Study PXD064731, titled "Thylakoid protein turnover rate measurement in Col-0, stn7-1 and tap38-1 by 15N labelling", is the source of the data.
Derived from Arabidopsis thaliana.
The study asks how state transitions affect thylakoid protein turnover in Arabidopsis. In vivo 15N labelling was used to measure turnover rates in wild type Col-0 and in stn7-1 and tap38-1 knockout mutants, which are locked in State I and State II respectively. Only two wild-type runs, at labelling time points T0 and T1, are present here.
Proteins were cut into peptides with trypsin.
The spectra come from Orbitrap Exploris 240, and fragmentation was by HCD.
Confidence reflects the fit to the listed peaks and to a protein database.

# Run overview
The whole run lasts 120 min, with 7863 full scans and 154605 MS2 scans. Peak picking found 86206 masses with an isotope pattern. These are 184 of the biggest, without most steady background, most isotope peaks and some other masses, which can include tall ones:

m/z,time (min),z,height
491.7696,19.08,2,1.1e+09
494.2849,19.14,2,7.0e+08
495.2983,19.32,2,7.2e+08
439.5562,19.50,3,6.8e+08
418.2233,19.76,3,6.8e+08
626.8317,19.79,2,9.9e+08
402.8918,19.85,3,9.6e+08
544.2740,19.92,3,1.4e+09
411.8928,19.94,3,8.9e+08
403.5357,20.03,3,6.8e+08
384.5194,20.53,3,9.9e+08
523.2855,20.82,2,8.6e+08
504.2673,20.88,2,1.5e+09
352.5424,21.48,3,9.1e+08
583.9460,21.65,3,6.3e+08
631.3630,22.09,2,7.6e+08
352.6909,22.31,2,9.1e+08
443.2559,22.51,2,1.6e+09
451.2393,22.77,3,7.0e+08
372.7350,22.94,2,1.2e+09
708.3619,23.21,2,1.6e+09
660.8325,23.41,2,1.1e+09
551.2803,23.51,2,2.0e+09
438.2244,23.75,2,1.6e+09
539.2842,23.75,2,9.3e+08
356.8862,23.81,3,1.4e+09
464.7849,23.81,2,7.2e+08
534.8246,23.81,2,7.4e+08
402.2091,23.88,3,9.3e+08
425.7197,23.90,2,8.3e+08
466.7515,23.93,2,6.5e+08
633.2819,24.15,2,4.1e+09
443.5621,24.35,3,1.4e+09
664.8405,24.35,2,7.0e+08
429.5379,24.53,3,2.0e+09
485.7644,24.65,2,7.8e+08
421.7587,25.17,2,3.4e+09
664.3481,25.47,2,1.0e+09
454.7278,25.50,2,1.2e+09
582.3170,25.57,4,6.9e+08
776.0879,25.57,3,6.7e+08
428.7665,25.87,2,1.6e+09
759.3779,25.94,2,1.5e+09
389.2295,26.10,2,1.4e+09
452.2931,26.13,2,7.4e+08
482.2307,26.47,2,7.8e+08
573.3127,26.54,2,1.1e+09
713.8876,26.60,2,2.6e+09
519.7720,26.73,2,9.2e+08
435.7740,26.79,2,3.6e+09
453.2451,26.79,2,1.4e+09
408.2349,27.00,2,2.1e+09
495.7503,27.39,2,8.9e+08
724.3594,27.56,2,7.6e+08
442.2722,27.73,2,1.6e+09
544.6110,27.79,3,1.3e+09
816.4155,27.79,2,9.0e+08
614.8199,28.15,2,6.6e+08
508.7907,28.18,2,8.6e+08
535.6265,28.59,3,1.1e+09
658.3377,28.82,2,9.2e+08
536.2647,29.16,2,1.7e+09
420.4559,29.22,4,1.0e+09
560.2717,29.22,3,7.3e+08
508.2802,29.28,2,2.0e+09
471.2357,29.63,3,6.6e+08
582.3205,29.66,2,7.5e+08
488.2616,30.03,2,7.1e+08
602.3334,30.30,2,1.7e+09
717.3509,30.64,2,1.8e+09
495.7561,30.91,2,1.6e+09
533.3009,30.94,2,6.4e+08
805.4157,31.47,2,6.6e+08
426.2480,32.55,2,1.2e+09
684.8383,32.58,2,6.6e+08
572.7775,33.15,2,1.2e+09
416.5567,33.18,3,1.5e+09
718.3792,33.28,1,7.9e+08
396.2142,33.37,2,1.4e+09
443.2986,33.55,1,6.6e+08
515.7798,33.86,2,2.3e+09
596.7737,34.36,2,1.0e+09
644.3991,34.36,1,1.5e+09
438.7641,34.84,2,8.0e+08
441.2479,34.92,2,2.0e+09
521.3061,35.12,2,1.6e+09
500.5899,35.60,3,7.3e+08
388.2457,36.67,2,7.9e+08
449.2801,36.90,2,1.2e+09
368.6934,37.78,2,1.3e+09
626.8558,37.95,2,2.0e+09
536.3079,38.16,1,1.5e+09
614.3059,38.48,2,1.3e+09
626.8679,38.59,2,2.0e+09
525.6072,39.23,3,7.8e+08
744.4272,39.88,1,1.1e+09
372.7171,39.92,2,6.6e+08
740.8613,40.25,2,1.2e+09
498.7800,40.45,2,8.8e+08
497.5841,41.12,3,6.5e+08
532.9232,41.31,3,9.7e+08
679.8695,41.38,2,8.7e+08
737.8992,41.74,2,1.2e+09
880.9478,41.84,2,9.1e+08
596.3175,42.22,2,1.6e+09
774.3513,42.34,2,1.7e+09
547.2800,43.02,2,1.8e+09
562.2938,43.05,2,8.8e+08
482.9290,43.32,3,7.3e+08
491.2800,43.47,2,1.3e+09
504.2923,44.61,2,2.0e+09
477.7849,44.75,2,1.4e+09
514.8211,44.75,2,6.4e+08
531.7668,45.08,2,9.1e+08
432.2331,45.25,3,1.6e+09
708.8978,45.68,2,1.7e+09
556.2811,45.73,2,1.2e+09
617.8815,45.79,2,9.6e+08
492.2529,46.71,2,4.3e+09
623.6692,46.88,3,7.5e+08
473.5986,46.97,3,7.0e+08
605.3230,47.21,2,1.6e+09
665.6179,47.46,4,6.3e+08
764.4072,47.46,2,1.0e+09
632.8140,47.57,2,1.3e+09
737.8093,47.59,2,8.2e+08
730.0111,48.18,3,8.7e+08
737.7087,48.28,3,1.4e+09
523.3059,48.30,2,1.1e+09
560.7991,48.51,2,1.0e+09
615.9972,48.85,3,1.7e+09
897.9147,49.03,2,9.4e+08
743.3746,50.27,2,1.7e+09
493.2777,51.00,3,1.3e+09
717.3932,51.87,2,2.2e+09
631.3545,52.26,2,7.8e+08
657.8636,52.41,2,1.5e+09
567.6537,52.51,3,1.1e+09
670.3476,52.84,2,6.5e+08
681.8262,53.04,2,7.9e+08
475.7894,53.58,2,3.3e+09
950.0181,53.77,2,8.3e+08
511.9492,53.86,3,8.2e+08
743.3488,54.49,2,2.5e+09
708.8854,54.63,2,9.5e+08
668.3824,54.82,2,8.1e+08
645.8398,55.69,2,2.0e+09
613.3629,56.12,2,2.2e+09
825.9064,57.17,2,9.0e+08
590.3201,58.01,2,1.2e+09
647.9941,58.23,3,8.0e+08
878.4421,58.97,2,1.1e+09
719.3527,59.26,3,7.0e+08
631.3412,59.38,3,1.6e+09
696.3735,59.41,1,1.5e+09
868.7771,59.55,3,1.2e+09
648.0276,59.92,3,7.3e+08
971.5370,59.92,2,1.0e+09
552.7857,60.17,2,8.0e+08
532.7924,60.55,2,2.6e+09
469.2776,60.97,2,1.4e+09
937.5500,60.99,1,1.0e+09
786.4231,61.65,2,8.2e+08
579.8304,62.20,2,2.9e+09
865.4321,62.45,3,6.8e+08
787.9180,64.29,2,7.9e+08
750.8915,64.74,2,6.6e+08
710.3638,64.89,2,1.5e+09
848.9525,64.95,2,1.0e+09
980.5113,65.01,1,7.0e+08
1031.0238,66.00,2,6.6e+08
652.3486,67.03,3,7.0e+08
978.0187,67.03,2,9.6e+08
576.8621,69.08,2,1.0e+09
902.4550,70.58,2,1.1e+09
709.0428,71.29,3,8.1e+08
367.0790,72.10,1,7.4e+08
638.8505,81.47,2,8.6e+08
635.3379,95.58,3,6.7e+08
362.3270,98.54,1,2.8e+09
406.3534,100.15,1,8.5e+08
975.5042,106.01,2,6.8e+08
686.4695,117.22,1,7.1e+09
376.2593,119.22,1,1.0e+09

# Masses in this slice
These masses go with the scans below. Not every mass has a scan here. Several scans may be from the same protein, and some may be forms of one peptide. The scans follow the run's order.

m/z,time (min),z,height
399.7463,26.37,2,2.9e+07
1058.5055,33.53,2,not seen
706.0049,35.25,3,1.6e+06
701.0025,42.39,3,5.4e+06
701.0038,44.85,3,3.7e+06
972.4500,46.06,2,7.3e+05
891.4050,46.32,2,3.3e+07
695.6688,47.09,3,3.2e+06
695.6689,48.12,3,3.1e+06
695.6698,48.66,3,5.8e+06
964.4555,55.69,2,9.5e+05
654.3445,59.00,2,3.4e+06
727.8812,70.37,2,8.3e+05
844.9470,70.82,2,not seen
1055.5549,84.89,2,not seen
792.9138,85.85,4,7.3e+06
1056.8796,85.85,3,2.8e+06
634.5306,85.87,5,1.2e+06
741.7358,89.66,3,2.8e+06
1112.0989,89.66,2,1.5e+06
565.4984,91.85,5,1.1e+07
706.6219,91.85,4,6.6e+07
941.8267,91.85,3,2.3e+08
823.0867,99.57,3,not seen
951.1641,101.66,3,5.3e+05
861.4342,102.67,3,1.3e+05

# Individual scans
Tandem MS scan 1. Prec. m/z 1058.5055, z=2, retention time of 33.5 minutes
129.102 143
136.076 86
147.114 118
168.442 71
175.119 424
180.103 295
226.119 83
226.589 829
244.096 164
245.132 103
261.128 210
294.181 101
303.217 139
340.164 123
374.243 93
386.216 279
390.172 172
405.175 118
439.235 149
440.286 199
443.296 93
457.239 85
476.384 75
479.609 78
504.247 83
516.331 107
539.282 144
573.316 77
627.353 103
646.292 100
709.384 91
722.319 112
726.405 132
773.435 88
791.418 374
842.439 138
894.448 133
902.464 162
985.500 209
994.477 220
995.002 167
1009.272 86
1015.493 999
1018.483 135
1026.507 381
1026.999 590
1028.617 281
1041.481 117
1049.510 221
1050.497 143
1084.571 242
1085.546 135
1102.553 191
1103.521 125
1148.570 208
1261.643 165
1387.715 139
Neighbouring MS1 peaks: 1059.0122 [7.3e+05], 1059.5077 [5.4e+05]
Ions assigned:
y1 +R 175.12
y2 +K 303.22
y4 +NV 516.33
y6 +QE 773.44
y7 +E 902.46
y8 +M[Oxidation] 1049.51
y9 +V 1148.57
y10 +L 1261.64
b2 +LM[Oxidation] 261.13
b3 +E 390.17
y5-H2O 627.35
precursor-CH4SO++ 1026.51
immonium Y 136.08
Assignment: LM[Oxidation]EYGNMLVM[Oxidation]EQENVKR
Certainty: 0.95
Source protein: Ribulose bisphosphate carboxylase/oxygenase activase, chloroplastic (RCA, P10896)

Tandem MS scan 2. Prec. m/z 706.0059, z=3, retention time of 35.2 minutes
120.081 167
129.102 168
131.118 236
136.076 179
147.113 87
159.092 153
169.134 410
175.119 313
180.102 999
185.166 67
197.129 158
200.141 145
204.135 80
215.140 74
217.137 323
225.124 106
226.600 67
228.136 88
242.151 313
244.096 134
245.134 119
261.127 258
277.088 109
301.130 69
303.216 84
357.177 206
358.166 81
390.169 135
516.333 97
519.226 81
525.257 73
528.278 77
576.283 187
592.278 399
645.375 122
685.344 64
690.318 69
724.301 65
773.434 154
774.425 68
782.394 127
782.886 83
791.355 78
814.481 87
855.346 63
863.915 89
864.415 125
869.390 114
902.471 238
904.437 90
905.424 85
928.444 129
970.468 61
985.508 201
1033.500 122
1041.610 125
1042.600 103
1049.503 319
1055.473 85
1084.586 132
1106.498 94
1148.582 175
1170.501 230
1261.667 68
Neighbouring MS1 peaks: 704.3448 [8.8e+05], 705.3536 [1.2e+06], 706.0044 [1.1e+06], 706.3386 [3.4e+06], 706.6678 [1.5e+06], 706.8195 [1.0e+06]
Same neutral mass as scan 1, at another charge, but 2 min later. Recurring here: scan 1's y1, y2, y4, y6, y7, y8, y9 and y10.
Ions assigned:
y1 +R 175.12
y2 +K 303.22
y4 +NV 516.33
y5 +E 645.38
y6 +Q 773.43
y7 +E 902.47
y8 +M[Oxidation] 1049.50
y8++ 525.26
y9 +V 1148.58
y10 +L 1261.67
y13++ +GNM 782.39
y14++ +Y 863.92
y14+++ 576.28
y15++ +E 928.44
b2 +LM[Oxidation] 261.13
b3 +E 390.17
b6 +YGN 724.30
b7 +M 855.35
y8-CH4SO 985.51
y9-CH4SO 1084.59
b2-CH4SO 197.13
immonium Y 136.08
y14++ M+1 864.42
Assignment: LM[Oxidation]EYGNMLVM[Oxidation]EQENVKR
Certainty: 0.99
Source protein: Ribulose bisphosphate carboxylase/oxygenase activase, chloroplastic (RCA, P10896)

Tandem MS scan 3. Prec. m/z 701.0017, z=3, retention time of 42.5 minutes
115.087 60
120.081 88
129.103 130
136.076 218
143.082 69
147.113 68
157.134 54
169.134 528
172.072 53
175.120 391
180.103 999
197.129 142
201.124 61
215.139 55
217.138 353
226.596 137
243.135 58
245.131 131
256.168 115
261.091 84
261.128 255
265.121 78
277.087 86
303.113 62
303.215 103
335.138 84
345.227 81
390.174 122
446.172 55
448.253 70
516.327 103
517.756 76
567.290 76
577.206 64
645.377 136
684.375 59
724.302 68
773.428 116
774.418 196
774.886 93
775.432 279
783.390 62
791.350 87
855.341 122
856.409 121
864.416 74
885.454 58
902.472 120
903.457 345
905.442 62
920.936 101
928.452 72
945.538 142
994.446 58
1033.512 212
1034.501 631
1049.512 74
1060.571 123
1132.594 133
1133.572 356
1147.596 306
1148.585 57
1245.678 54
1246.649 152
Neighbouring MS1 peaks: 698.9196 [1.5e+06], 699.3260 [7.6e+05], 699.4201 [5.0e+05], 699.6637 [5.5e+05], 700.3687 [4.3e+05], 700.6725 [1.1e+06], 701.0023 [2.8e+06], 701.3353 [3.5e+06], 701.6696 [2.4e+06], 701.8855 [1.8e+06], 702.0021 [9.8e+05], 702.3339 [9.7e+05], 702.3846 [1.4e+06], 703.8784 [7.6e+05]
Compared with scan 2, this peptide measures about 15.01 Da lighter. The peaks in common include that scan's b2, b3, b6, b7, y1, y2, y4 and y5. Moved by the same mass, divided by the ion's charge: scan 2's y8 to 1034.50, y8++ to 517.76, y9 to 1133.57, y10 to 1246.65, y13++ to 774.89.
Ions assigned:
y1 +R 175.12
y2 +K 303.22
y4 +NV 516.33
y5 +E 645.38
y6 +Q[Deamidated] 774.42
y7 +E 903.46
y8 +M 1034.50
y8++ 517.76
y9 +V 1133.57
y9++ 567.29
y10 +L 1246.65
y13++ +GNM 774.89
y14++ +Y 856.41
y15++ +E 920.94
y16++ +M[Oxidation] 994.45
b2 +LM[Oxidation] 261.13
b3 +E 390.17
b6 +YGN 724.30
b7 +M 855.34
y7-H2O 885.45
b2-CH4SO 197.13
internal GNM 303.11
internal YGN 335.14
immonium Y 136.08
Assignment: LM[Oxidation]EYGNMLVMEQ[Deamidated]ENVKR
Certainty: 0.98
Source protein: Ribulose bisphosphate carboxylase/oxygenase activase, chloroplastic (RCA, P10896)

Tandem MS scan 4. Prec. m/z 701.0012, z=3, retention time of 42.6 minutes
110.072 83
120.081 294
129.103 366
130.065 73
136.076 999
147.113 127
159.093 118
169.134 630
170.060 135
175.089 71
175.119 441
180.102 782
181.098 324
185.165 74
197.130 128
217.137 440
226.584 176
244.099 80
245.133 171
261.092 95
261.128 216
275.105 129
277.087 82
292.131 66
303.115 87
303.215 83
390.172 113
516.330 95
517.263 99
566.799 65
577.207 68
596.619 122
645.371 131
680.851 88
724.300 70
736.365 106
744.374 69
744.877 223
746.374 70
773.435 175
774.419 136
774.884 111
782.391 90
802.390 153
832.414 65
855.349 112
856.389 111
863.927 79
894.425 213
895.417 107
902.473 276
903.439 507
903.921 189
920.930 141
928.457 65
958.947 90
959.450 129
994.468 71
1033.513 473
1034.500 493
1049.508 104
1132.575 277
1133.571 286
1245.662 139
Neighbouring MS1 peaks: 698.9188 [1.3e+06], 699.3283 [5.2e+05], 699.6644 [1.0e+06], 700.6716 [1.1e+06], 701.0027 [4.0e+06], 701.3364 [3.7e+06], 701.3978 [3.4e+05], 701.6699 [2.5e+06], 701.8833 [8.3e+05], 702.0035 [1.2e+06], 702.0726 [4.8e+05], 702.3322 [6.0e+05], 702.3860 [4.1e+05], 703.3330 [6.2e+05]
Same precursor as scan 3 and at about the same time. A modification may sit on another residue here, which would move the fragments between the two sites. The peaks in common include scan 3's b3, y1, y2, y4, y5, y13++, y15++ and y16++.
Ions assigned:
y1 +R 175.12
y2 +K 303.22
y4 +NV 516.33
y5 +E 645.37
y6 +Q 773.44
y7 +E 902.47
y8 +M 1033.51
y8++ 517.26
y9 +V 1132.58
y9++ 566.80
y10 +L 1245.66
y12++ +N[Deamidated]M 746.37
y13++ +G 774.88
y15++ +EY 920.93
y16++ +M[Oxidation] 994.47
b2 +LM[Oxidation] 261.13
b3 +E 390.17
b2-CH4SO 197.13
immonium Y 136.08
y9 M+1 1133.57
Assignment: LM[Oxidation]EYGN[Deamidated]MLVMEQENVKR
Certainty: 0.85
Source protein: Ribulose bisphosphate carboxylase/oxygenase activase, chloroplastic (RCA, P10896)

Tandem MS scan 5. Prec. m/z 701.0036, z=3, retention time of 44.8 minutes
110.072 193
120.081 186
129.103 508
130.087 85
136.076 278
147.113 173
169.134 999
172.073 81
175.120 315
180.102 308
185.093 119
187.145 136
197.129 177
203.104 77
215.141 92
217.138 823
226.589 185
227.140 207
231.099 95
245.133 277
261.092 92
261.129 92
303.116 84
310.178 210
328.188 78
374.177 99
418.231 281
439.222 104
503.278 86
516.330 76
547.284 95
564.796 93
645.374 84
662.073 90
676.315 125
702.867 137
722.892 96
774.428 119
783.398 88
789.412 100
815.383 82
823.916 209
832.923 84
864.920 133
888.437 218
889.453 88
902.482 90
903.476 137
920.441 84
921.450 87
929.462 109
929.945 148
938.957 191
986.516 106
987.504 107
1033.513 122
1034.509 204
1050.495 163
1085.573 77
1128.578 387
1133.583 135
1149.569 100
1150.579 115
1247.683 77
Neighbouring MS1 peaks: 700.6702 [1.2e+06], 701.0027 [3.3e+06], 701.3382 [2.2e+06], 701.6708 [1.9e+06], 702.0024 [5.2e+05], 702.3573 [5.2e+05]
Same precursor as scan 3, but 2 min later. A modification may sit on another residue here, which would move the fragments between the two sites. The peaks in common include scan 3's y1, y4 and y5.
Ions assigned:
y1 +R 175.12
y4 +NVK 516.33
y5 +E 645.37
y8 +M[Oxidation]EQ[Deamidated] 1050.50
y9 +V 1149.57
b2 +LM 245.13
b3 +E 374.18
y9-CH4SO 1085.57
a2 217.14
internal GNM 303.12
immonium Y 136.08
y9 M+1 1150.58
Assignment: LMEYGNMLVM[Oxidation]EQ[Deamidated]ENVKR
Certainty: 0.65
Not ruled out: LMEYGNM[Oxidation]LVMEQ[Deamidated]ENVKR (confidence 0.20)
Too few site-determining ions to place the modification firmly.
Source protein: Ribulose bisphosphate carboxylase/oxygenase activase, chloroplastic (RCA, P10896)

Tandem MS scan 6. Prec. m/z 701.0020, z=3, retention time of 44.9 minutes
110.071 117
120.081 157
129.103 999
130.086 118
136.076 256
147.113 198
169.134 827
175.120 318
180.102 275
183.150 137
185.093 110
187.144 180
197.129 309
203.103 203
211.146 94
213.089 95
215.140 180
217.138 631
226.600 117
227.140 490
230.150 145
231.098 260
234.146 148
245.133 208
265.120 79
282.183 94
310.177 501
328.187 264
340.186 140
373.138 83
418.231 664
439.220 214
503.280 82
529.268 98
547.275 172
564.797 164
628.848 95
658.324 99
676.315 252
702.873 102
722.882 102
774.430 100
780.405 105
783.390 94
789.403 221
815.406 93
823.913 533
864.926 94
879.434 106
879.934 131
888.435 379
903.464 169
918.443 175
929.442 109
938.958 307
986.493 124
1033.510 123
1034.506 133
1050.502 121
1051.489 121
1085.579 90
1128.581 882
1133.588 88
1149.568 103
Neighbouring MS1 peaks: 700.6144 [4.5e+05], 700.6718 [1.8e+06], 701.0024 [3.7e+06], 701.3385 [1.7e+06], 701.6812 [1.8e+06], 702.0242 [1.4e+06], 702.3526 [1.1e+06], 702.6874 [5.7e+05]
Ions assigned:
y1 +R 175.12
y6 774.43
y7 +E 903.46
y8 +M[Oxidation] 1050.50
y9 +V 1149.57
b2 +LM 245.13
b9 1051.49
y8-CH4SO 986.49
b9-H2O 1033.51
a2 217.14
immonium Y 136.08
b9-H2O M+1 1034.51
Assignment: LMEYGNMLVM[Oxidation]EQ[Deamidated]ENVKR
Certainty: 0.25
Not ruled out: LMEYGNMLVM[Oxidation]EQEN[Deamidated]VKR (confidence 0.20)
Too few site-determining ions to place the modification firmly.
Source protein: Ribulose bisphosphate carboxylase/oxygenase activase, chloroplastic (RCA, P10896), if the peptide is right

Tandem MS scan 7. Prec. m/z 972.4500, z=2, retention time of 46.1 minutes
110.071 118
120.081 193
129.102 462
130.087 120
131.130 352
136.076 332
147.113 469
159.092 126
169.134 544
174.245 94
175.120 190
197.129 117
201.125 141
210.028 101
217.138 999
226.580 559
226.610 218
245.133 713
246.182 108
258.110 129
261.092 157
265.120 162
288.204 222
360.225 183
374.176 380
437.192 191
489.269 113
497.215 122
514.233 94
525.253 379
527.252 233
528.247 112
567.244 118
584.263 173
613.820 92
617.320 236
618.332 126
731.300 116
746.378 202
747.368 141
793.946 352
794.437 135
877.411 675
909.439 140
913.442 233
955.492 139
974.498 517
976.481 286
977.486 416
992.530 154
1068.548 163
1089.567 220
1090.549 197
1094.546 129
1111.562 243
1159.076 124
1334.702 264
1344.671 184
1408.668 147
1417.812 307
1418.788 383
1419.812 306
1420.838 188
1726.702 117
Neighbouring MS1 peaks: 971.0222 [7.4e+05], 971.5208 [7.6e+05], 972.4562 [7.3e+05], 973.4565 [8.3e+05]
Compared with scan 2, this peptide measures about 172.11 Da lighter. Moved by the same mass: that scan's y8 to 877.41 (y7 here), y9 to 976.48 (y8 here), y10 to 1089.57 (y9 here).
Ions assigned:
y1 +K 147.11
y2 +V 246.18
y3 +N 360.23
y4 +E 489.27
y6 +EQ 746.38
y7 +M 877.41
y8 +V 976.48
y9 +L 1089.57
b2 +LM 245.13
b3 +E 374.18
y1-H2O 129.10
y1-NH3 130.09
a2 217.14
immonium Y 136.08
Assignment: LMEYGNM[Oxidation]LVMEQENVK
Certainty: 0.99
Source protein: Ribulose bisphosphate carboxylase/oxygenase activase, chloroplastic (RCA, P10896)

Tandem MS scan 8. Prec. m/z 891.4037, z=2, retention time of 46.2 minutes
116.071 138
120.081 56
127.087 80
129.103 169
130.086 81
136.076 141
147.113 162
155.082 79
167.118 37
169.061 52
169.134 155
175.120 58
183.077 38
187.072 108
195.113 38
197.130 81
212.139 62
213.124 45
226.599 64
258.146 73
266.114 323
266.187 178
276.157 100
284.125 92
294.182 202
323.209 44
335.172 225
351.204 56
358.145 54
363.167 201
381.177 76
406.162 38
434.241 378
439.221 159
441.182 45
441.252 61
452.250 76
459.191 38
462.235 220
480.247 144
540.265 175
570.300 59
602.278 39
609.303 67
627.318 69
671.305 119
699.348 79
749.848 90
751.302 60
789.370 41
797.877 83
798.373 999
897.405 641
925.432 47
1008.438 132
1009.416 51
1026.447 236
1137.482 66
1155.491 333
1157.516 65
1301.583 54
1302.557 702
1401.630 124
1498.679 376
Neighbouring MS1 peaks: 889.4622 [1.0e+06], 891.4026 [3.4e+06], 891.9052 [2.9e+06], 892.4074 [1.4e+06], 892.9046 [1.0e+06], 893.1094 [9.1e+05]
Ions assigned:
y1 +K 147.11
y2 +E 276.16
y3 +Y 439.22
y4 +T 540.27
y5 +M 671.31
y7 +PE 897.41
y8 +Q[Deamidated] 1026.45
y9 +E 1155.49
y10 +F 1302.56
y11 +V 1401.63
y12 +P 1498.68
y12++ 749.85
y13++ +P 798.37
b2 +EG 187.07
b3 +P 284.13
b4 +P 381.18
b5 +V 480.25
b6 +F 627.32
y1-H2O 129.10
y1-NH3 130.09
y2-H2O 258.15
y8-H2O 1008.44
y8-NH3 1009.42
y9-H2O 1137.48
y13-H2O++ 789.37
b2-H2O 169.06
b3-H2O 266.11
b4-H2O 363.17
b5-H2O 462.24
b6-H2O 609.30
a5 452.25
internal GP-CO 127.09
internal GP 155.08
internal PP-CO 167.12
internal PV-CO 169.13
internal PP 195.11
internal PV 197.13
internal PPV 294.18
internal GPPV 351.20
internal PEM 358.15
internal FEQ[Deamidated] 406.16
internal PPVF 441.25
internal PEMT 459.19
internal PEMTYE 751.30
immonium F 120.08
immonium Y 136.08
Assignment: EGPPVFEQ[Deamidated]PEMTYEK
Certainty: 0.99
Source protein: Ribulose bisphosphate carboxylase/oxygenase activase, chloroplastic (RCA, P10896)

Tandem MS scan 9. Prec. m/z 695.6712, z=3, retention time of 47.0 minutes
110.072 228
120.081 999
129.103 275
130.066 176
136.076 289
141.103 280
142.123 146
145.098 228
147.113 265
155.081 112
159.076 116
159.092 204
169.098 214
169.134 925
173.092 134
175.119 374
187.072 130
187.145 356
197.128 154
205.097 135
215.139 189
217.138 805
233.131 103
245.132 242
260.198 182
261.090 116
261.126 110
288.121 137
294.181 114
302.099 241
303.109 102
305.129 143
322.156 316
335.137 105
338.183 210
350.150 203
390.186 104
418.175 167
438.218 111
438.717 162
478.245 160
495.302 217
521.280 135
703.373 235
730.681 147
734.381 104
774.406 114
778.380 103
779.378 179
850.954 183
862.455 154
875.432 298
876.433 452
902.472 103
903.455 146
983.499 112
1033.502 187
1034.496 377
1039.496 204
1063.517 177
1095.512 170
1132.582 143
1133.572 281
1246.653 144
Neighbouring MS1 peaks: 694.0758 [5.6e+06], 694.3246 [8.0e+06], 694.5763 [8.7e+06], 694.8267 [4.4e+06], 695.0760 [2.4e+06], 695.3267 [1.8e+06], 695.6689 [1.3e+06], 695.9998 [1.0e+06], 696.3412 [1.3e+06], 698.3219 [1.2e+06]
Compared with scan 3, the neutral mass is about 15.99 Da lighter. Shared peaks include scan 3's y1, y6, y7, y8, y9 and y10. Moved by the same mass: scan 3's b2 to 245.13.
Ions assigned:
y1 +R 175.12
y6 774.41
y7 +E 903.46
y8 +M 1034.50
y9 +V 1133.57
y10 +L 1246.65
b2 +LM 245.13
a2 217.14
internal YGN 335.14
immonium Y 136.08
Assignment: LMEYGNMLVMEQ[Deamidated]ENVKR
Certainty: 0.50
Not ruled out: LMEYGNMLVMEQEN[Deamidated]VKR (confidence 0.35)
Too few site-determining ions to place the modification firmly.
Source protein: Ribulose bisphosphate carboxylase/oxygenase activase, chloroplastic (RCA, P10896)

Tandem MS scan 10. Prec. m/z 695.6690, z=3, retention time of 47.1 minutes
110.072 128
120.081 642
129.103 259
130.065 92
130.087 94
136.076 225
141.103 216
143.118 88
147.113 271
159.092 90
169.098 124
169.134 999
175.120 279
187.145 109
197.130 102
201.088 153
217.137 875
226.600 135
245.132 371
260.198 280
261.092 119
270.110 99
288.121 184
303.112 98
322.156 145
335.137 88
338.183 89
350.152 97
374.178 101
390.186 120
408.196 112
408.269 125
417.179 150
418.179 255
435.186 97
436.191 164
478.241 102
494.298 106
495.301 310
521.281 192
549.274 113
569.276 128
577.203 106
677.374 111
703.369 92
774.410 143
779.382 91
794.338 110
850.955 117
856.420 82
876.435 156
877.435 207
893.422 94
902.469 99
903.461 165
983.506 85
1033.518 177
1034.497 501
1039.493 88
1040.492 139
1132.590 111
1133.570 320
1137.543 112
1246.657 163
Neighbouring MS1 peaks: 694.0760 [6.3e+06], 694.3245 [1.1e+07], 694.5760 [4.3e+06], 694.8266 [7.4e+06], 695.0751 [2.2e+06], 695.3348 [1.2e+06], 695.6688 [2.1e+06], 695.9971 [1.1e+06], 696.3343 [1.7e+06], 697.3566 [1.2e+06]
Compared with scan 4, this peptide measures about 16.00 Da lighter. Recurring here: that scan's y1. Moved by the same mass: scan 4's b2 to 245.13, b3 to 374.18.
Ions assigned:
y1 +R 175.12
y6 774.41
y7 +E 903.46
y8 +M 1034.50
y9 +V 1133.57
y10 +L 1246.66
y14++ 856.42
b2 +LM 245.13
b3 +E 374.18
a2 217.14
internal GNM 303.11
internal YGN 335.14
immonium Y 136.08
Assignment: LMEYGNMLVMEQ[Deamidated]ENVKR
Certainty: 0.60
Not ruled out: LMEYGNMLVMEQEN[Deamidated]VKR (confidence 0.40)
Too few site-determining ions to place the modification firmly.
Source protein: Ribulose bisphosphate carboxylase/oxygenase activase, chloroplastic (RCA, P10896)

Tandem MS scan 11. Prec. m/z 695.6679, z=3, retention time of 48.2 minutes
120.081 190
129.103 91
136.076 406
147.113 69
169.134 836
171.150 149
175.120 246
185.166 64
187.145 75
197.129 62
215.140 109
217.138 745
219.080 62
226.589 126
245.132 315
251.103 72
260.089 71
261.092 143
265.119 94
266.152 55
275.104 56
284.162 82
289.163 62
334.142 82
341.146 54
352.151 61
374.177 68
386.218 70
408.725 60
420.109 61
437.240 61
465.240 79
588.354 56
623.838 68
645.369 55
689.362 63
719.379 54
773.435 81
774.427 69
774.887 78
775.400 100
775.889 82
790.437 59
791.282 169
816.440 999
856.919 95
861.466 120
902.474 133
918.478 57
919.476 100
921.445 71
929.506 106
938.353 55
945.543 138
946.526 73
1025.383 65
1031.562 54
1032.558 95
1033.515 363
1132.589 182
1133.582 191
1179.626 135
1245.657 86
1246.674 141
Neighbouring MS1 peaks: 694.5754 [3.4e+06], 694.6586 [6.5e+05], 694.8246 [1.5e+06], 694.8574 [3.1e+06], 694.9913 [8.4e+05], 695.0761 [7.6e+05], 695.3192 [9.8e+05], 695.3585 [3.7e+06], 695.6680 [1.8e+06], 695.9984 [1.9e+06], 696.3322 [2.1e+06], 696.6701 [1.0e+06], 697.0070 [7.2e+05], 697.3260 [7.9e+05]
Relative to scan 4, this peptide measures about 16.00 Da lighter. The peaks in common include scan 4's y1, y5, y6, y7, y8, y9, y10 and y13++. Shifted by that mass: scan 4's b2 to 245.13, b3 to 374.18.
Ions assigned:
y1 +R 175.12
y5 645.37
y6 +Q 773.44
y7 +E 902.47
y8 +M 1033.52
y9 +V 1132.59
y10 +L 1245.66
y13++ +GN[Deamidated]M 774.89
b2 +LM 245.13
b3 +E 374.18
a2 217.14
immonium Y 136.08
Assignment: LMEYGN[Deamidated]MLVMEQENVKR
Certainty: 0.90
Source protein: Ribulose bisphosphate carboxylase/oxygenase activase, chloroplastic (RCA, P10896)

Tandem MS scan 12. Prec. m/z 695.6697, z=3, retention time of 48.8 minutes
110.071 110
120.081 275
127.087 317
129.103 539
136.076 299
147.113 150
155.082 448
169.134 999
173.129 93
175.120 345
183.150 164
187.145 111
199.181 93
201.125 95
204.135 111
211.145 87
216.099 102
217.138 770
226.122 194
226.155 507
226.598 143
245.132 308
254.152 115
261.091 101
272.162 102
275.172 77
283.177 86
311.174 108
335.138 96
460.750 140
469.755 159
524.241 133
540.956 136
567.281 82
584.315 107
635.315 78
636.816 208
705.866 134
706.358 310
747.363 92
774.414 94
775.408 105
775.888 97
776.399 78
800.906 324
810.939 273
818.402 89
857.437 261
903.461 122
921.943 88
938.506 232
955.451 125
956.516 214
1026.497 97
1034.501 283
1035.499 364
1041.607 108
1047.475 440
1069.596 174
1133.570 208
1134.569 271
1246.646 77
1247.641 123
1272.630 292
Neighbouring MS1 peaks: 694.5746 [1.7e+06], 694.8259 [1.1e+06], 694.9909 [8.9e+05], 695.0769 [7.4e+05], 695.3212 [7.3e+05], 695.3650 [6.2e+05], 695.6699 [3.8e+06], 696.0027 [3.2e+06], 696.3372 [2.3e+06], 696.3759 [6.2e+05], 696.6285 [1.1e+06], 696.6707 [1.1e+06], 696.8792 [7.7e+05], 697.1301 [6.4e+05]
Relative to scan 3, the neutral mass is about 16.00 Da lighter. Shared peaks include scan 3's y1, y6, y7, y8, y9, y9++ and y10. Moved by the same mass: scan 3's b2 to 245.13.
Ions assigned:
y1 +R 175.12
y6 774.41
y7 +E 903.46
y8 +M 1034.50
y9 +V 1133.57
y9++ 567.28
y10 +L 1246.65
b2 +LM 245.13
a2 217.14
immonium Y 136.08
y8 M+1 1035.50
y9 M+1 1134.57
Assignment: LMEYGNMLVMEQ[Deamidated]ENVKR
Certainty: 0.55
Not ruled out: LMEYGNMLVMEQEN[Deamidated]VKR (confidence 0.35)
Too few site-determining ions to place the modification firmly.
Source protein: Ribulose bisphosphate carboxylase/oxygenase activase, chloroplastic (RCA, P10896)

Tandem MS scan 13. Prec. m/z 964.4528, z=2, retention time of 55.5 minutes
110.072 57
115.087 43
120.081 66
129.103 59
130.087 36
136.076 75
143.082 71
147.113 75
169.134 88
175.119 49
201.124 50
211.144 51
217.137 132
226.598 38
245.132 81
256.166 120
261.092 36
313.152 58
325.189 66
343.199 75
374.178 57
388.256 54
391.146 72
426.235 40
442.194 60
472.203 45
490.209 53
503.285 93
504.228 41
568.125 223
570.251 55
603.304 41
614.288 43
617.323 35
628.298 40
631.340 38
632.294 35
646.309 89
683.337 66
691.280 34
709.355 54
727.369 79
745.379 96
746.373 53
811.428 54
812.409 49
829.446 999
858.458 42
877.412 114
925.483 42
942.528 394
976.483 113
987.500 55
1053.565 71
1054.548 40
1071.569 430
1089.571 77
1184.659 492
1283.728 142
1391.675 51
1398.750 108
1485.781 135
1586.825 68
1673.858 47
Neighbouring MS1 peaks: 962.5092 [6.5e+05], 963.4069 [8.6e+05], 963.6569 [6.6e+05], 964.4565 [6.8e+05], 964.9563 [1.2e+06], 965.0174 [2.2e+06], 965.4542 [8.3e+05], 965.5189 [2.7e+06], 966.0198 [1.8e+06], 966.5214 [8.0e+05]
Against scan 7, this peptide measures about 15.99 Da lighter. Recurring here: scan 7's b2, b3, y1, y6, y7, y8 and y9.
Ions assigned:
y1 +K 147.11
y5 617.32
y6 +E 746.37
y7 +M 877.41
y8 +V 976.48
y9 +L 1089.57
y12 +GNM 1391.68
b2 +LM 245.13
b3 +E 374.18
y1-H2O 129.10
y1-NH3 130.09
y3-NH3 343.20
y9-H2O 1071.57
b6-NH3 691.28
a2 217.14
immonium Y 136.08
Assignment: LMEYGNMLVMEQENVK
Certainty: 0.99
Source protein: Ribulose bisphosphate carboxylase/oxygenase activase, chloroplastic (RCA, P10896)
Likely also present: AALSTSDVIELPTQDQLK (2+, m/z 965.02): b2 143.08, b3 256.17, y3 388.26, y4 503.29, b7 646.31, b8 745.38, y7 829.45, b9 858.46, y8 942.53, b10 987.50, y10 1184.66, y11 1283.73, y12 1398.75, y13 1485.78

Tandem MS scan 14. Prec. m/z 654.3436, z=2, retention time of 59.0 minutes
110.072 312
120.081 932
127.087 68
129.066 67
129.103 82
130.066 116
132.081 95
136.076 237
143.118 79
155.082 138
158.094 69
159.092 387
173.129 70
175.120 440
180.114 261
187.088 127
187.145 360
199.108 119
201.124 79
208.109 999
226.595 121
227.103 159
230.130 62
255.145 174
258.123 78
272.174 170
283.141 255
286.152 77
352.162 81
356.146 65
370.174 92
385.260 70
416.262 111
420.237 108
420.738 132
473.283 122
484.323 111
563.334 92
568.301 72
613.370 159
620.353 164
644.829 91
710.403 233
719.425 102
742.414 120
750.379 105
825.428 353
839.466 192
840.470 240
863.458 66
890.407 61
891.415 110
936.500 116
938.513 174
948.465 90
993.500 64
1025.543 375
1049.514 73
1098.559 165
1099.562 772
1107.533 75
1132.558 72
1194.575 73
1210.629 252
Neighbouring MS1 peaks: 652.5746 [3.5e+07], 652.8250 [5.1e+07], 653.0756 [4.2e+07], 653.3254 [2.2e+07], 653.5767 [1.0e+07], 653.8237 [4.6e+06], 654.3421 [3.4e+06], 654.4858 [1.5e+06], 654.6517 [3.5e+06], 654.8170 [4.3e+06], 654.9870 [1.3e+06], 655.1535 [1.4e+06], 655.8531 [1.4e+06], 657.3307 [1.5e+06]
Ions assigned:
y1 +R 175.12
y4 +GAL 416.26
y5 +F 563.33
y6 +F 710.40
y7 +D 825.43
y8 +I 938.51
y9 +S 1025.54
y11 +GQ 1210.63
b2 +PG 155.08
b3 +Q 283.14
b4 +S 370.17
y1-NH3 158.09
y10-H2O++ 568.30
b4-H2O 352.16
a2 127.09
a3 255.15
immonium F 120.08
Assignment: PGQSIDFFGALR
Certainty: 0.99
Source protein: Ribulose bisphosphate carboxylase/oxygenase activase, chloroplastic (RCA, P10896)

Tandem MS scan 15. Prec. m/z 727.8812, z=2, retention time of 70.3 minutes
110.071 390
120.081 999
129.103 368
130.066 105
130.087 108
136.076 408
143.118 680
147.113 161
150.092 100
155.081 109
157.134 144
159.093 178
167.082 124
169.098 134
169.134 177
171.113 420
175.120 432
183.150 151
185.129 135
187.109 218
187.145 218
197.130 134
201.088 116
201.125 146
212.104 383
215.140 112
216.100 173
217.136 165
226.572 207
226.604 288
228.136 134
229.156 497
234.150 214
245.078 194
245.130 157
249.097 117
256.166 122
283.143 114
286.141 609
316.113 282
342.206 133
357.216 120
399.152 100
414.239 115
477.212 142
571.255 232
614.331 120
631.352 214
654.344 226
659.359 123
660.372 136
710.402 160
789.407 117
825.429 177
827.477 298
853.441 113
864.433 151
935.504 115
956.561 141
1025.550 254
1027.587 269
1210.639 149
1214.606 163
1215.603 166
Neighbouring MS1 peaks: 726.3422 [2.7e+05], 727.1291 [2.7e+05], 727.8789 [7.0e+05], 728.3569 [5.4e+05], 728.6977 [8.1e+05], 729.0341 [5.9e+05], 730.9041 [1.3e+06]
Against scan 14, the neutral mass is about 147.08 Da heavier. The peaks in common include that scan's y1, y6, y7, y9 and y11.
Ions assigned:
y1 +R 175.12
y6 710.40
y7 +D 825.43
y9 +SI 1025.55
y11 +GQ 1210.64
y12++ +P 654.34
b2 +FP 245.13
a2 217.14
immonium F 120.08
Assignment: FPGQSIDFFGALR
Certainty: 0.80
Source protein: Ribulose bisphosphate carboxylase/oxygenase activase, chloroplastic (RCA, P10896), if the peptide is right

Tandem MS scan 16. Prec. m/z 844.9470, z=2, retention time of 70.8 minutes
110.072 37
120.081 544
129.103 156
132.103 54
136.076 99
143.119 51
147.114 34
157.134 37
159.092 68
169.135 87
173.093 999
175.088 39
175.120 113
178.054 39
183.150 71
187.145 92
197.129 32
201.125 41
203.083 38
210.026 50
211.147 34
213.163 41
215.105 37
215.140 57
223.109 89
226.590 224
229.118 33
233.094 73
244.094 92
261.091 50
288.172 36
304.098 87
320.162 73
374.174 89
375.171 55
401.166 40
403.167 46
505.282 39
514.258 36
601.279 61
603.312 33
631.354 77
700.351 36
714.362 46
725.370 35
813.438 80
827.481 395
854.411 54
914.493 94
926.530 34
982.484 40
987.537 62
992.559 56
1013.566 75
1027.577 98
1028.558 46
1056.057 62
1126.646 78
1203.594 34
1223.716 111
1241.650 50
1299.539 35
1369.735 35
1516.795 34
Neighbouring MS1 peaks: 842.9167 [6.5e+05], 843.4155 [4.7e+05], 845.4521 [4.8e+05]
Ions assigned:
y2 +PG 173.09
y3 +F 320.16
b5 601.28
b6 +I 714.36
b7 +V 813.44
b8 +T 914.49
b9 +L 1027.58
b10 +V 1126.65
b11 +D 1241.65
b12 +Q 1369.74
b13 +F 1516.80
b9-H2O++ 505.28
immonium F 120.08
Assignment: IKDEDIVTLVDQFPG
Certainty: 0.99
Source protein: Ribulose bisphosphate carboxylase/oxygenase activase, chloroplastic (RCA, P10896)

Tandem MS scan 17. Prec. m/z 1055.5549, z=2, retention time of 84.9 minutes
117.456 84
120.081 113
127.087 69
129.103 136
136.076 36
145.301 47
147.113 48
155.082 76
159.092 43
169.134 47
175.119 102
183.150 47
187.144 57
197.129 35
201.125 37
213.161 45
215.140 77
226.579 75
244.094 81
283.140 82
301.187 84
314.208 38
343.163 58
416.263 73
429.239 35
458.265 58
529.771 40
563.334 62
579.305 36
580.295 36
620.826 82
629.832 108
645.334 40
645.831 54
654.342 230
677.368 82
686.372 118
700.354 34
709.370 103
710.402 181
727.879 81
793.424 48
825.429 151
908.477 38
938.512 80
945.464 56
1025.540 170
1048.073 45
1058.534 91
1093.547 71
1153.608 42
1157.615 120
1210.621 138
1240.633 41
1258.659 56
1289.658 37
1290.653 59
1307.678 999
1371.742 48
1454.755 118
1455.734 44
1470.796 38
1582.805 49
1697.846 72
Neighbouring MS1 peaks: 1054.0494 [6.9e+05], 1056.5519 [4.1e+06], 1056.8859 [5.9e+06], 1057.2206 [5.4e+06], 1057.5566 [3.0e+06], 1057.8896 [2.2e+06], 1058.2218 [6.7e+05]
Relative to scan 14, the neutral mass is about 802.42 Da heavier. Shared peaks include that scan's y1, y4, y5, y6, y7, y8, y9 and y11.
Ions assigned:
y1 +R 175.12
y4 +GAL 416.26
y5 +F 563.33
y6 +F 710.40
y7 +D 825.43
y8 +I 938.51
y9 +S 1025.54
y10 +Q 1153.61
y11 +G 1210.62
y12 +P 1307.68
y12++ 654.34
y13 +F 1454.76
y13++ 727.88
y14 +Q 1582.81
y15 +D 1697.85
b2 +VT 201.13
b3 +L 314.21
y12-H2O 1289.66
y12-NH3 1290.65
y12-H2O++ 645.33
y12-NH3++ 645.83
internal PG-CO 127.09
internal PG 155.08
internal TL-CO 187.14
internal TL-H2O 197.13
internal LV 213.16
internal TL 215.14
internal DQ 244.09
internal PGQ 283.14
internal VDQ 343.16
internal TLVD 429.24
immonium F 120.08
Assignment: VTLVDQFPGQSIDFFGALR
Certainty: 0.99
Source protein: Ribulose bisphosphate carboxylase/oxygenase activase, chloroplastic (RCA, P10896)

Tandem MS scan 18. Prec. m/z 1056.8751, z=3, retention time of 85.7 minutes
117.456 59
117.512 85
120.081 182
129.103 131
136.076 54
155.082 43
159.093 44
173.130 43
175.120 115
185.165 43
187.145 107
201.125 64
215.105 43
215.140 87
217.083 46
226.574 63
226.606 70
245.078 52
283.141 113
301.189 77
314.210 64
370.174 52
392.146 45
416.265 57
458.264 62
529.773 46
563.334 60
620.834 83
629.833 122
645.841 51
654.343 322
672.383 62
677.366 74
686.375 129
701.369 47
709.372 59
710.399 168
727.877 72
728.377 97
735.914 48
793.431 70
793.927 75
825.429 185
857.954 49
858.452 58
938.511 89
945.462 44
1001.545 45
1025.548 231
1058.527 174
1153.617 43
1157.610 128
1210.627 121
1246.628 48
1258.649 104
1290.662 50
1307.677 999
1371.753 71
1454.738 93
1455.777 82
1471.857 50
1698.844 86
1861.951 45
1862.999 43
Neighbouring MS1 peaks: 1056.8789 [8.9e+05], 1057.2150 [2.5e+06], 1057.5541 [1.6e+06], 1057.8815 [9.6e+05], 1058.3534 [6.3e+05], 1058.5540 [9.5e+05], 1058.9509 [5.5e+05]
Against scan 17, the neutral mass is about 1058.51 Da heavier. Recurring here: that scan's y8, y9, y10, y11, y12, y12++, y13 and y13++.
Ions assigned:
y1 +R 175.12
y4 +GAL 416.27
y5 +F 563.33
y6 +F 710.40
y7 +D 825.43
y8 +I 938.51
y9 +S 1025.55
y10 +Q 1153.62
y11 +G 1210.63
y12 +P 1307.68
y12++ 654.34
y13 +F 1454.74
y13++ 727.88
y15 +DQ[Deamidated] 1698.84
b2 +TD 217.08
b4 +KI 458.26
b8 945.46
b9 +I 1058.53
b9++ 529.77
b10 +V 1157.61
b11 +T 1258.65
b11++ 629.83
b12 +L 1371.75
b12++ 686.38
b13++ +V 735.91
b14++ +D 793.43
b15++ +Q[Deamidated] 857.95
b16 +F 1861.95
y12-NH3 1290.66
b11-H2O++ 620.83
b12-H2O++ 677.37
internal PG 155.08
internal VT-CO 173.13
internal TL-CO 187.15
internal VT 201.13
internal VD 215.11
internal TL 215.14
internal DE 245.08
internal PGQ 283.14
internal IVT 314.21
internal PGQS 370.17
internal DQ[Deamidated]F 392.15
immonium F 120.08
y13++ M+1 728.38
b14++ M+1 793.93
b15++ M+1 858.45
Assignment: TDKIKDEDIVTLVDQ[Deamidated]FPGQSIDFFGALR
Certainty: 0.95
Source protein: Ribulose bisphosphate carboxylase/oxygenase activase, chloroplastic (RCA, P10896)

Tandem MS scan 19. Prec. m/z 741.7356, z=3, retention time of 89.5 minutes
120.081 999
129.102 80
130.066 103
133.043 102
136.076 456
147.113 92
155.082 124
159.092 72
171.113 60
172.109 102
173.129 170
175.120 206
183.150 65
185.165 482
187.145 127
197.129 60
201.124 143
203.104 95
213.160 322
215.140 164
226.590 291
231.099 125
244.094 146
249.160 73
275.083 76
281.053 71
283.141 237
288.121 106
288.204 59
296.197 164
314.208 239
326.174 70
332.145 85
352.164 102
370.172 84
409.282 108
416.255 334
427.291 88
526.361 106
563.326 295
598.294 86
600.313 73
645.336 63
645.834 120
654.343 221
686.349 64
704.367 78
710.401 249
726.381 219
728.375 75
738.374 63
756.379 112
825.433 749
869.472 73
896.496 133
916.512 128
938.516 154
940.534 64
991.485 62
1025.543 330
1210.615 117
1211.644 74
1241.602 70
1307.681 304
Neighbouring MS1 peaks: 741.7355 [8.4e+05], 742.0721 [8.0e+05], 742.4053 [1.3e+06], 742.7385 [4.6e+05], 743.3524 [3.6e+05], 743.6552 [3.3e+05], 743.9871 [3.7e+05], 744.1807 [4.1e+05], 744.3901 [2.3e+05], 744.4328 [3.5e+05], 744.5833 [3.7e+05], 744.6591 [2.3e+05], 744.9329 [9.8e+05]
Compared with scan 17, this peptide measures about 113.09 Da heavier. Shared peaks include scan 17's y5, y6, y7, y8, y9, y11, y12 and y12++. Shifted by that mass: scan 17's b2 to 314.21 (b3 here), b3 to 427.29 (b4 here).
Ions assigned:
y1 +R 175.12
y2 +L 288.20
y5 +FGA 563.33
y6 +F 710.40
y7 +D 825.43
y8 +I 938.52
y9 +S 1025.54
y11 +GQ 1210.62
y12 +P 1307.68
y12++ 654.34
b2 +IV 213.16
b3 +T 314.21
b4 +L 427.29
b5 +V 526.36
b8 +DQF 916.51
y12-H2O++ 645.34
y12-NH3++ 645.83
b3-H2O 296.20
b4-H2O 409.28
a2 185.17
internal PG 155.08
internal VT-CO 173.13
internal TL-CO 187.15
internal TL-H2O 197.13
internal VT 201.12
internal TL 215.14
internal DQ 244.09
internal PGQ 283.14
internal FFG 352.16
internal PGQS 370.17
immonium F 120.08
Assignment: IVTLVDQFPGQSIDFFGALR
Certainty: 0.99
Source protein: Ribulose bisphosphate carboxylase/oxygenase activase, chloroplastic (RCA, P10896)

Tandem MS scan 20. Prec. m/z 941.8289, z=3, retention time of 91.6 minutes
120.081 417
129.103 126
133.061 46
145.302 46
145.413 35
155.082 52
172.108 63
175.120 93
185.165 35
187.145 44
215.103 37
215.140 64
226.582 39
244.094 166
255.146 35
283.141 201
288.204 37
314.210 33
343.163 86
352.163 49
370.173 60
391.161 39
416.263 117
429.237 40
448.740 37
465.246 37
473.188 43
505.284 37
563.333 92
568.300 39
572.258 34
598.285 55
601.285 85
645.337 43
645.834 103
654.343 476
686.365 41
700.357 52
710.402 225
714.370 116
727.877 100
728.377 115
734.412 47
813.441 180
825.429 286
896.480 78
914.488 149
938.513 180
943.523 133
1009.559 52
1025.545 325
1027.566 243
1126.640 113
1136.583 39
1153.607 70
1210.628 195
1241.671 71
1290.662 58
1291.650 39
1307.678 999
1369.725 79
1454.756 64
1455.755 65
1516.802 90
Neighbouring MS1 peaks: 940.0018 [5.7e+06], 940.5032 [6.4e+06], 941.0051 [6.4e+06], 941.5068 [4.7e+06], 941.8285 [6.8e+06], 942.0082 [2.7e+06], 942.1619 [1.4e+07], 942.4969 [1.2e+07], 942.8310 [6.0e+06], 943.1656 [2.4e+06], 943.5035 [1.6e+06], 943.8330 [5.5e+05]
Compared with scan 19, the neutral mass is about 600.28 Da heavier. Recurring here: that scan's y5, y6, y7, y8, y9, y11, y12 and y12++. Moved by the same mass: that scan's b2 to 813.44 (b7 here), b3 to 914.49 (b8 here), b4 to 1027.57 (b9 here), b5 to 1126.64 (b10 here), b8 to 1516.80 (b13 here).
Ions assigned:
y1 +R 175.12
y2 +L 288.20
y4 +GA 416.26
y5 +F 563.33
y6 +F 710.40
y7 +D 825.43
y8 +I 938.51
y9 +S 1025.55
y10 +Q 1153.61
y11 +G 1210.63
y12 +P 1307.68
y12++ 654.34
y13 +F 1454.76
y13++ 727.88
y23++ 1291.65
b5 601.29
b6 +I 714.37
b7 +V 813.44
b8 +T 914.49
b9 +L 1027.57
b10 +V 1126.64
b11 +D 1241.67
b12 +Q 1369.73
b13 +F 1516.80
y10-NH3 1136.58
y10-H2O++ 568.30
y12-NH3 1290.66
y12-H2O++ 645.34
y12-NH3++ 645.83
b8-H2O 896.48
b8-H2O++ 448.74
b9-H2O 1009.56
b9-H2O++ 505.28
internal PG 155.08
internal TL-CO 187.15
internal VD 215.10
internal TL 215.14
internal DQ 244.09
internal PGQ 283.14
internal IVT 314.21
internal VDQ 343.16
internal PGQS 370.17
internal DQF 391.16
internal DIVT 429.24
internal DEDI 473.19
internal PGQSID 598.29
immonium F 120.08
y13++ M+1 728.38
y13 M+1 1455.76
Assignment: IKDEDIVTLVDQFPGQSIDFFGALR
Certainty: 0.99
Source protein: Ribulose bisphosphate carboxylase/oxygenase activase, chloroplastic (RCA, P10896)

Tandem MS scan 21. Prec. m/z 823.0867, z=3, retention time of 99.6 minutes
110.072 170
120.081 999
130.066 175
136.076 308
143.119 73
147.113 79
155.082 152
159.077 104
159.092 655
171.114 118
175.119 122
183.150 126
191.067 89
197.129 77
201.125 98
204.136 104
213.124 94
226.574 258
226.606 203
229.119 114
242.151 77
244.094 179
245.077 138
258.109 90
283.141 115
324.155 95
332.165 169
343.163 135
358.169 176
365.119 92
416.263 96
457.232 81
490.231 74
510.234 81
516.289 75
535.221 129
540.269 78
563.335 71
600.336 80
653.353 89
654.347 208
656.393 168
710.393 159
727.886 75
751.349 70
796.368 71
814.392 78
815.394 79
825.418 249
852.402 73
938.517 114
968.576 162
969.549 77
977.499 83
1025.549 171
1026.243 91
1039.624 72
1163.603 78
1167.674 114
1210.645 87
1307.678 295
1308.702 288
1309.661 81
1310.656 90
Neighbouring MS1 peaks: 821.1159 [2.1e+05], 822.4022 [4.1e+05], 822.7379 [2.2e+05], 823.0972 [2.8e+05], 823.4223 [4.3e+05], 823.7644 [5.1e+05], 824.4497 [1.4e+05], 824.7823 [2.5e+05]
Compared with scan 19, the neutral mass is about 244.05 Da heavier. The peaks in common include scan 19's y1, y5, y6, y7, y8, y9, y12 and y12++.
Ions assigned:
y1 +R 175.12
y4 +GAL 416.26
y5 +F 563.34
y6 +F 710.39
y7 +D 825.42
y8 +I 938.52
y9 +S 1025.55
y11 +GQ 1210.65
y12 +P 1307.68
y12++ 654.35
y13++ +F 727.89
b2 +ED 245.08
b3 +I 358.17
b4 +V 457.23
b5-H2O 540.27
b6-H2O 653.35
internal GAL 242.15
internal PGQ 283.14
internal VDQ 343.16
internal VDQF 490.23
immonium F 120.08
Assignment: EDIVTLVDQFPGQSIDFFGALR
Certainty: 0.99
Source protein: Ribulose bisphosphate carboxylase/oxygenase activase, chloroplastic (RCA, P10896)

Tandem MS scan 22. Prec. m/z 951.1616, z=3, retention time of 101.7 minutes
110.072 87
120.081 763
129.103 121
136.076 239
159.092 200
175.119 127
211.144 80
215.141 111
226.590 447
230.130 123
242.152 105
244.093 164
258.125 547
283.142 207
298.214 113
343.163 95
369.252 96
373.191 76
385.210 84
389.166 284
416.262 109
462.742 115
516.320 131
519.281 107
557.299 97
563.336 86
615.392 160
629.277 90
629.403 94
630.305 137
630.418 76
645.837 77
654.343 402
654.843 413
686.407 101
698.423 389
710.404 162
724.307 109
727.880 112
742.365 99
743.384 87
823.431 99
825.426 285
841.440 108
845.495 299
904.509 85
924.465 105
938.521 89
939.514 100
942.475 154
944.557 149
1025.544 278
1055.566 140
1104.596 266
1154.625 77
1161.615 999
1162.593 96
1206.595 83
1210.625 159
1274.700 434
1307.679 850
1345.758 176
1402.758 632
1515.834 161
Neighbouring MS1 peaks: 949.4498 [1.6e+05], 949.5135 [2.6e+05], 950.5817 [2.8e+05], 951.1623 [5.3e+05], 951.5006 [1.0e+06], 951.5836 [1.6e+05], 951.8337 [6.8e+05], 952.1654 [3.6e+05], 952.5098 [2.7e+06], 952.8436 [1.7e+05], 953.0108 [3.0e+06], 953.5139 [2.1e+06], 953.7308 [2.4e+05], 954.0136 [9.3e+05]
Compared with scan 20, this peptide measures about 28.00 Da heavier. The peaks in common include scan 20's y6, y7, y8, y9, y11, y12, y12++ and y13++. Moved by the same mass: scan 20's b5 to 629.28, b6 to 742.37, b7 to 841.44, b8 to 942.48, b9 to 1055.57.
Ions assigned:
y1 +R 175.12
y4 +GAL 416.26
y5 +F 563.34
y6 +F 710.40
y7 +D 825.43
y8 +I 938.52
y9 +S 1025.54
y11 +GQ 1210.63
y12 +P 1307.68
y12++ 654.34
y13++ +F 727.88
b3 +[Formyl]-IKD 385.21
b5 +ED 629.28
b6 +I 742.37
b7 +V 841.44
b8 +T 942.48
b9 +L 1055.57
b10 +V 1154.63
y12-NH3++ 645.84
b7-H2O 823.43
b8-H2O 924.47
b8-H2O++ 462.74
b9-H2O++ 519.28
internal GAL 242.15
internal PGQ 283.14
internal VDQ 343.16
internal QFP 373.19
immonium F 120.08
y12++ M+1 654.84
Assignment: [Formyl]-IKDEDIVTLVDQFPGQSIDFFGALR
Certainty: 0.85
Source protein: Ribulose bisphosphate carboxylase/oxygenase activase, chloroplastic (RCA, P10896)

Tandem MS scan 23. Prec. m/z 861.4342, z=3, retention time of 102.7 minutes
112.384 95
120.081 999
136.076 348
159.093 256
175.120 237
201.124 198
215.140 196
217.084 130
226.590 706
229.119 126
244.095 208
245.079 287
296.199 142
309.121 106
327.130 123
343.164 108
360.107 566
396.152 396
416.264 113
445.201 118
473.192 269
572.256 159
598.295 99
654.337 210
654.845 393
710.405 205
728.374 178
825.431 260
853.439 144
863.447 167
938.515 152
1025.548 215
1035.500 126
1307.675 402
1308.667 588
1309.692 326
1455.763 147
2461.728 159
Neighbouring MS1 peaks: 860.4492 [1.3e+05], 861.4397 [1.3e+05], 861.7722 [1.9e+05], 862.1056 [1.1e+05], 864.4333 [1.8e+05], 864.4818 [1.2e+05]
Against scan 21, the neutral mass is about 115.04 Da heavier. The peaks in common include that scan's y1, y4, y6, y7, y8, y9, y12 and y12++.
Ions assigned:
y1 +R 175.12
y4 +GAL 416.26
y6 +FF 710.41
y7 +D 825.43
y8 +I 938.52
y9 +S 1025.55
y12 +PGQ 1307.68
y12++ 654.34
b2 +DE 245.08
b3 +D 360.11
b4 +I 473.19
b5 +V 572.26
a2 217.08
internal VT 201.12
internal TL 215.14
internal DI 229.12
internal DQ 244.10
internal VDQ 343.16
immonium F 120.08
y12 M+1 1308.67
Assignment: DEDIVTLVDQFPGQSIDFFGALR
Certainty: 0.99
Source protein: Ribulose bisphosphate carboxylase/oxygenase activase, chloroplastic (RCA, P10896)

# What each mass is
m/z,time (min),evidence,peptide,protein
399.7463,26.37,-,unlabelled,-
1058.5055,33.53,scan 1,LM[Oxidation]EYGNMLVM[Oxidation]EQENVKR,RCA
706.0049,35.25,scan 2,LM[Oxidation]EYGNMLVM[Oxidation]EQENVKR,RCA
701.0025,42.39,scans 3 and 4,LM[Oxidation]EYGNMLVMEQ[Deamidated]ENVKR,RCA
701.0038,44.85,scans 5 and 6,LMEYGNMLVM[Oxidation]EQ[Deamidated]ENVKR (site uncertain),RCA
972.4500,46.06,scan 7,LMEYGNM[Oxidation]LVMEQENVK,RCA
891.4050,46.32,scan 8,EGPPVFEQ[Deamidated]PEMTYEK,RCA
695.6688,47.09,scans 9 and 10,LMEYGNMLVMEQ[Deamidated]ENVKR (site uncertain),RCA
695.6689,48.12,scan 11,LMEYGN[Deamidated]MLVMEQENVKR,RCA
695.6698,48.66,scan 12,LMEYGNMLVMEQ[Deamidated]ENVKR (site uncertain),RCA
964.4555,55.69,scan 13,LMEYGNMLVMEQENVK,RCA
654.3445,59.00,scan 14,PGQSIDFFGALR,RCA
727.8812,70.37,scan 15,FPGQSIDFFGALR (uncertain),"RCA, if the peptide is right"
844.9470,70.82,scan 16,IKDEDIVTLVDQFPG,RCA
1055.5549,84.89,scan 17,VTLVDQFPGQSIDFFGALR,RCA
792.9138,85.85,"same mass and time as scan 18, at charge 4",TDKIKDEDIVTLVDQ[Deamidated]FPGQSIDFFGALR,RCA
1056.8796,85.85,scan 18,TDKIKDEDIVTLVDQ[Deamidated]FPGQSIDFFGALR,RCA
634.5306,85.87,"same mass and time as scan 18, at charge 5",TDKIKDEDIVTLVDQ[Deamidated]FPGQSIDFFGALR,RCA
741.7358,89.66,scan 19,IVTLVDQFPGQSIDFFGALR,RCA
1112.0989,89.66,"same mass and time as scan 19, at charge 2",IVTLVDQFPGQSIDFFGALR,RCA
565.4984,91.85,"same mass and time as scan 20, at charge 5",IKDEDIVTLVDQFPGQSIDFFGALR,RCA
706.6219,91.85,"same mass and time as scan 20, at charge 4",IKDEDIVTLVDQFPGQSIDFFGALR,RCA
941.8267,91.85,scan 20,IKDEDIVTLVDQFPGQSIDFFGALR,RCA
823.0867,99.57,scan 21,EDIVTLVDQFPGQSIDFFGALR,RCA
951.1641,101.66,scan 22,[Formyl]-IKDEDIVTLVDQFPGQSIDFFGALR,RCA
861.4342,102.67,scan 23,DEDIVTLVDQFPGQSIDFFGALR,RCA

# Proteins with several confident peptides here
- Scans 1, 2, 3, 4, 5, 7, 8, 9, 10, 11, 12, 13, 14, 16, 17, 18, 19, 20, 21, 22 and 23: 11 peptides of Ribulose bisphosphate carboxylase/oxygenase activase, chloroplastic (RCA, P10896). These scans cover residues 322-349 and 378-409 of its 474 residues. Scans 6 and 15 may belong here too.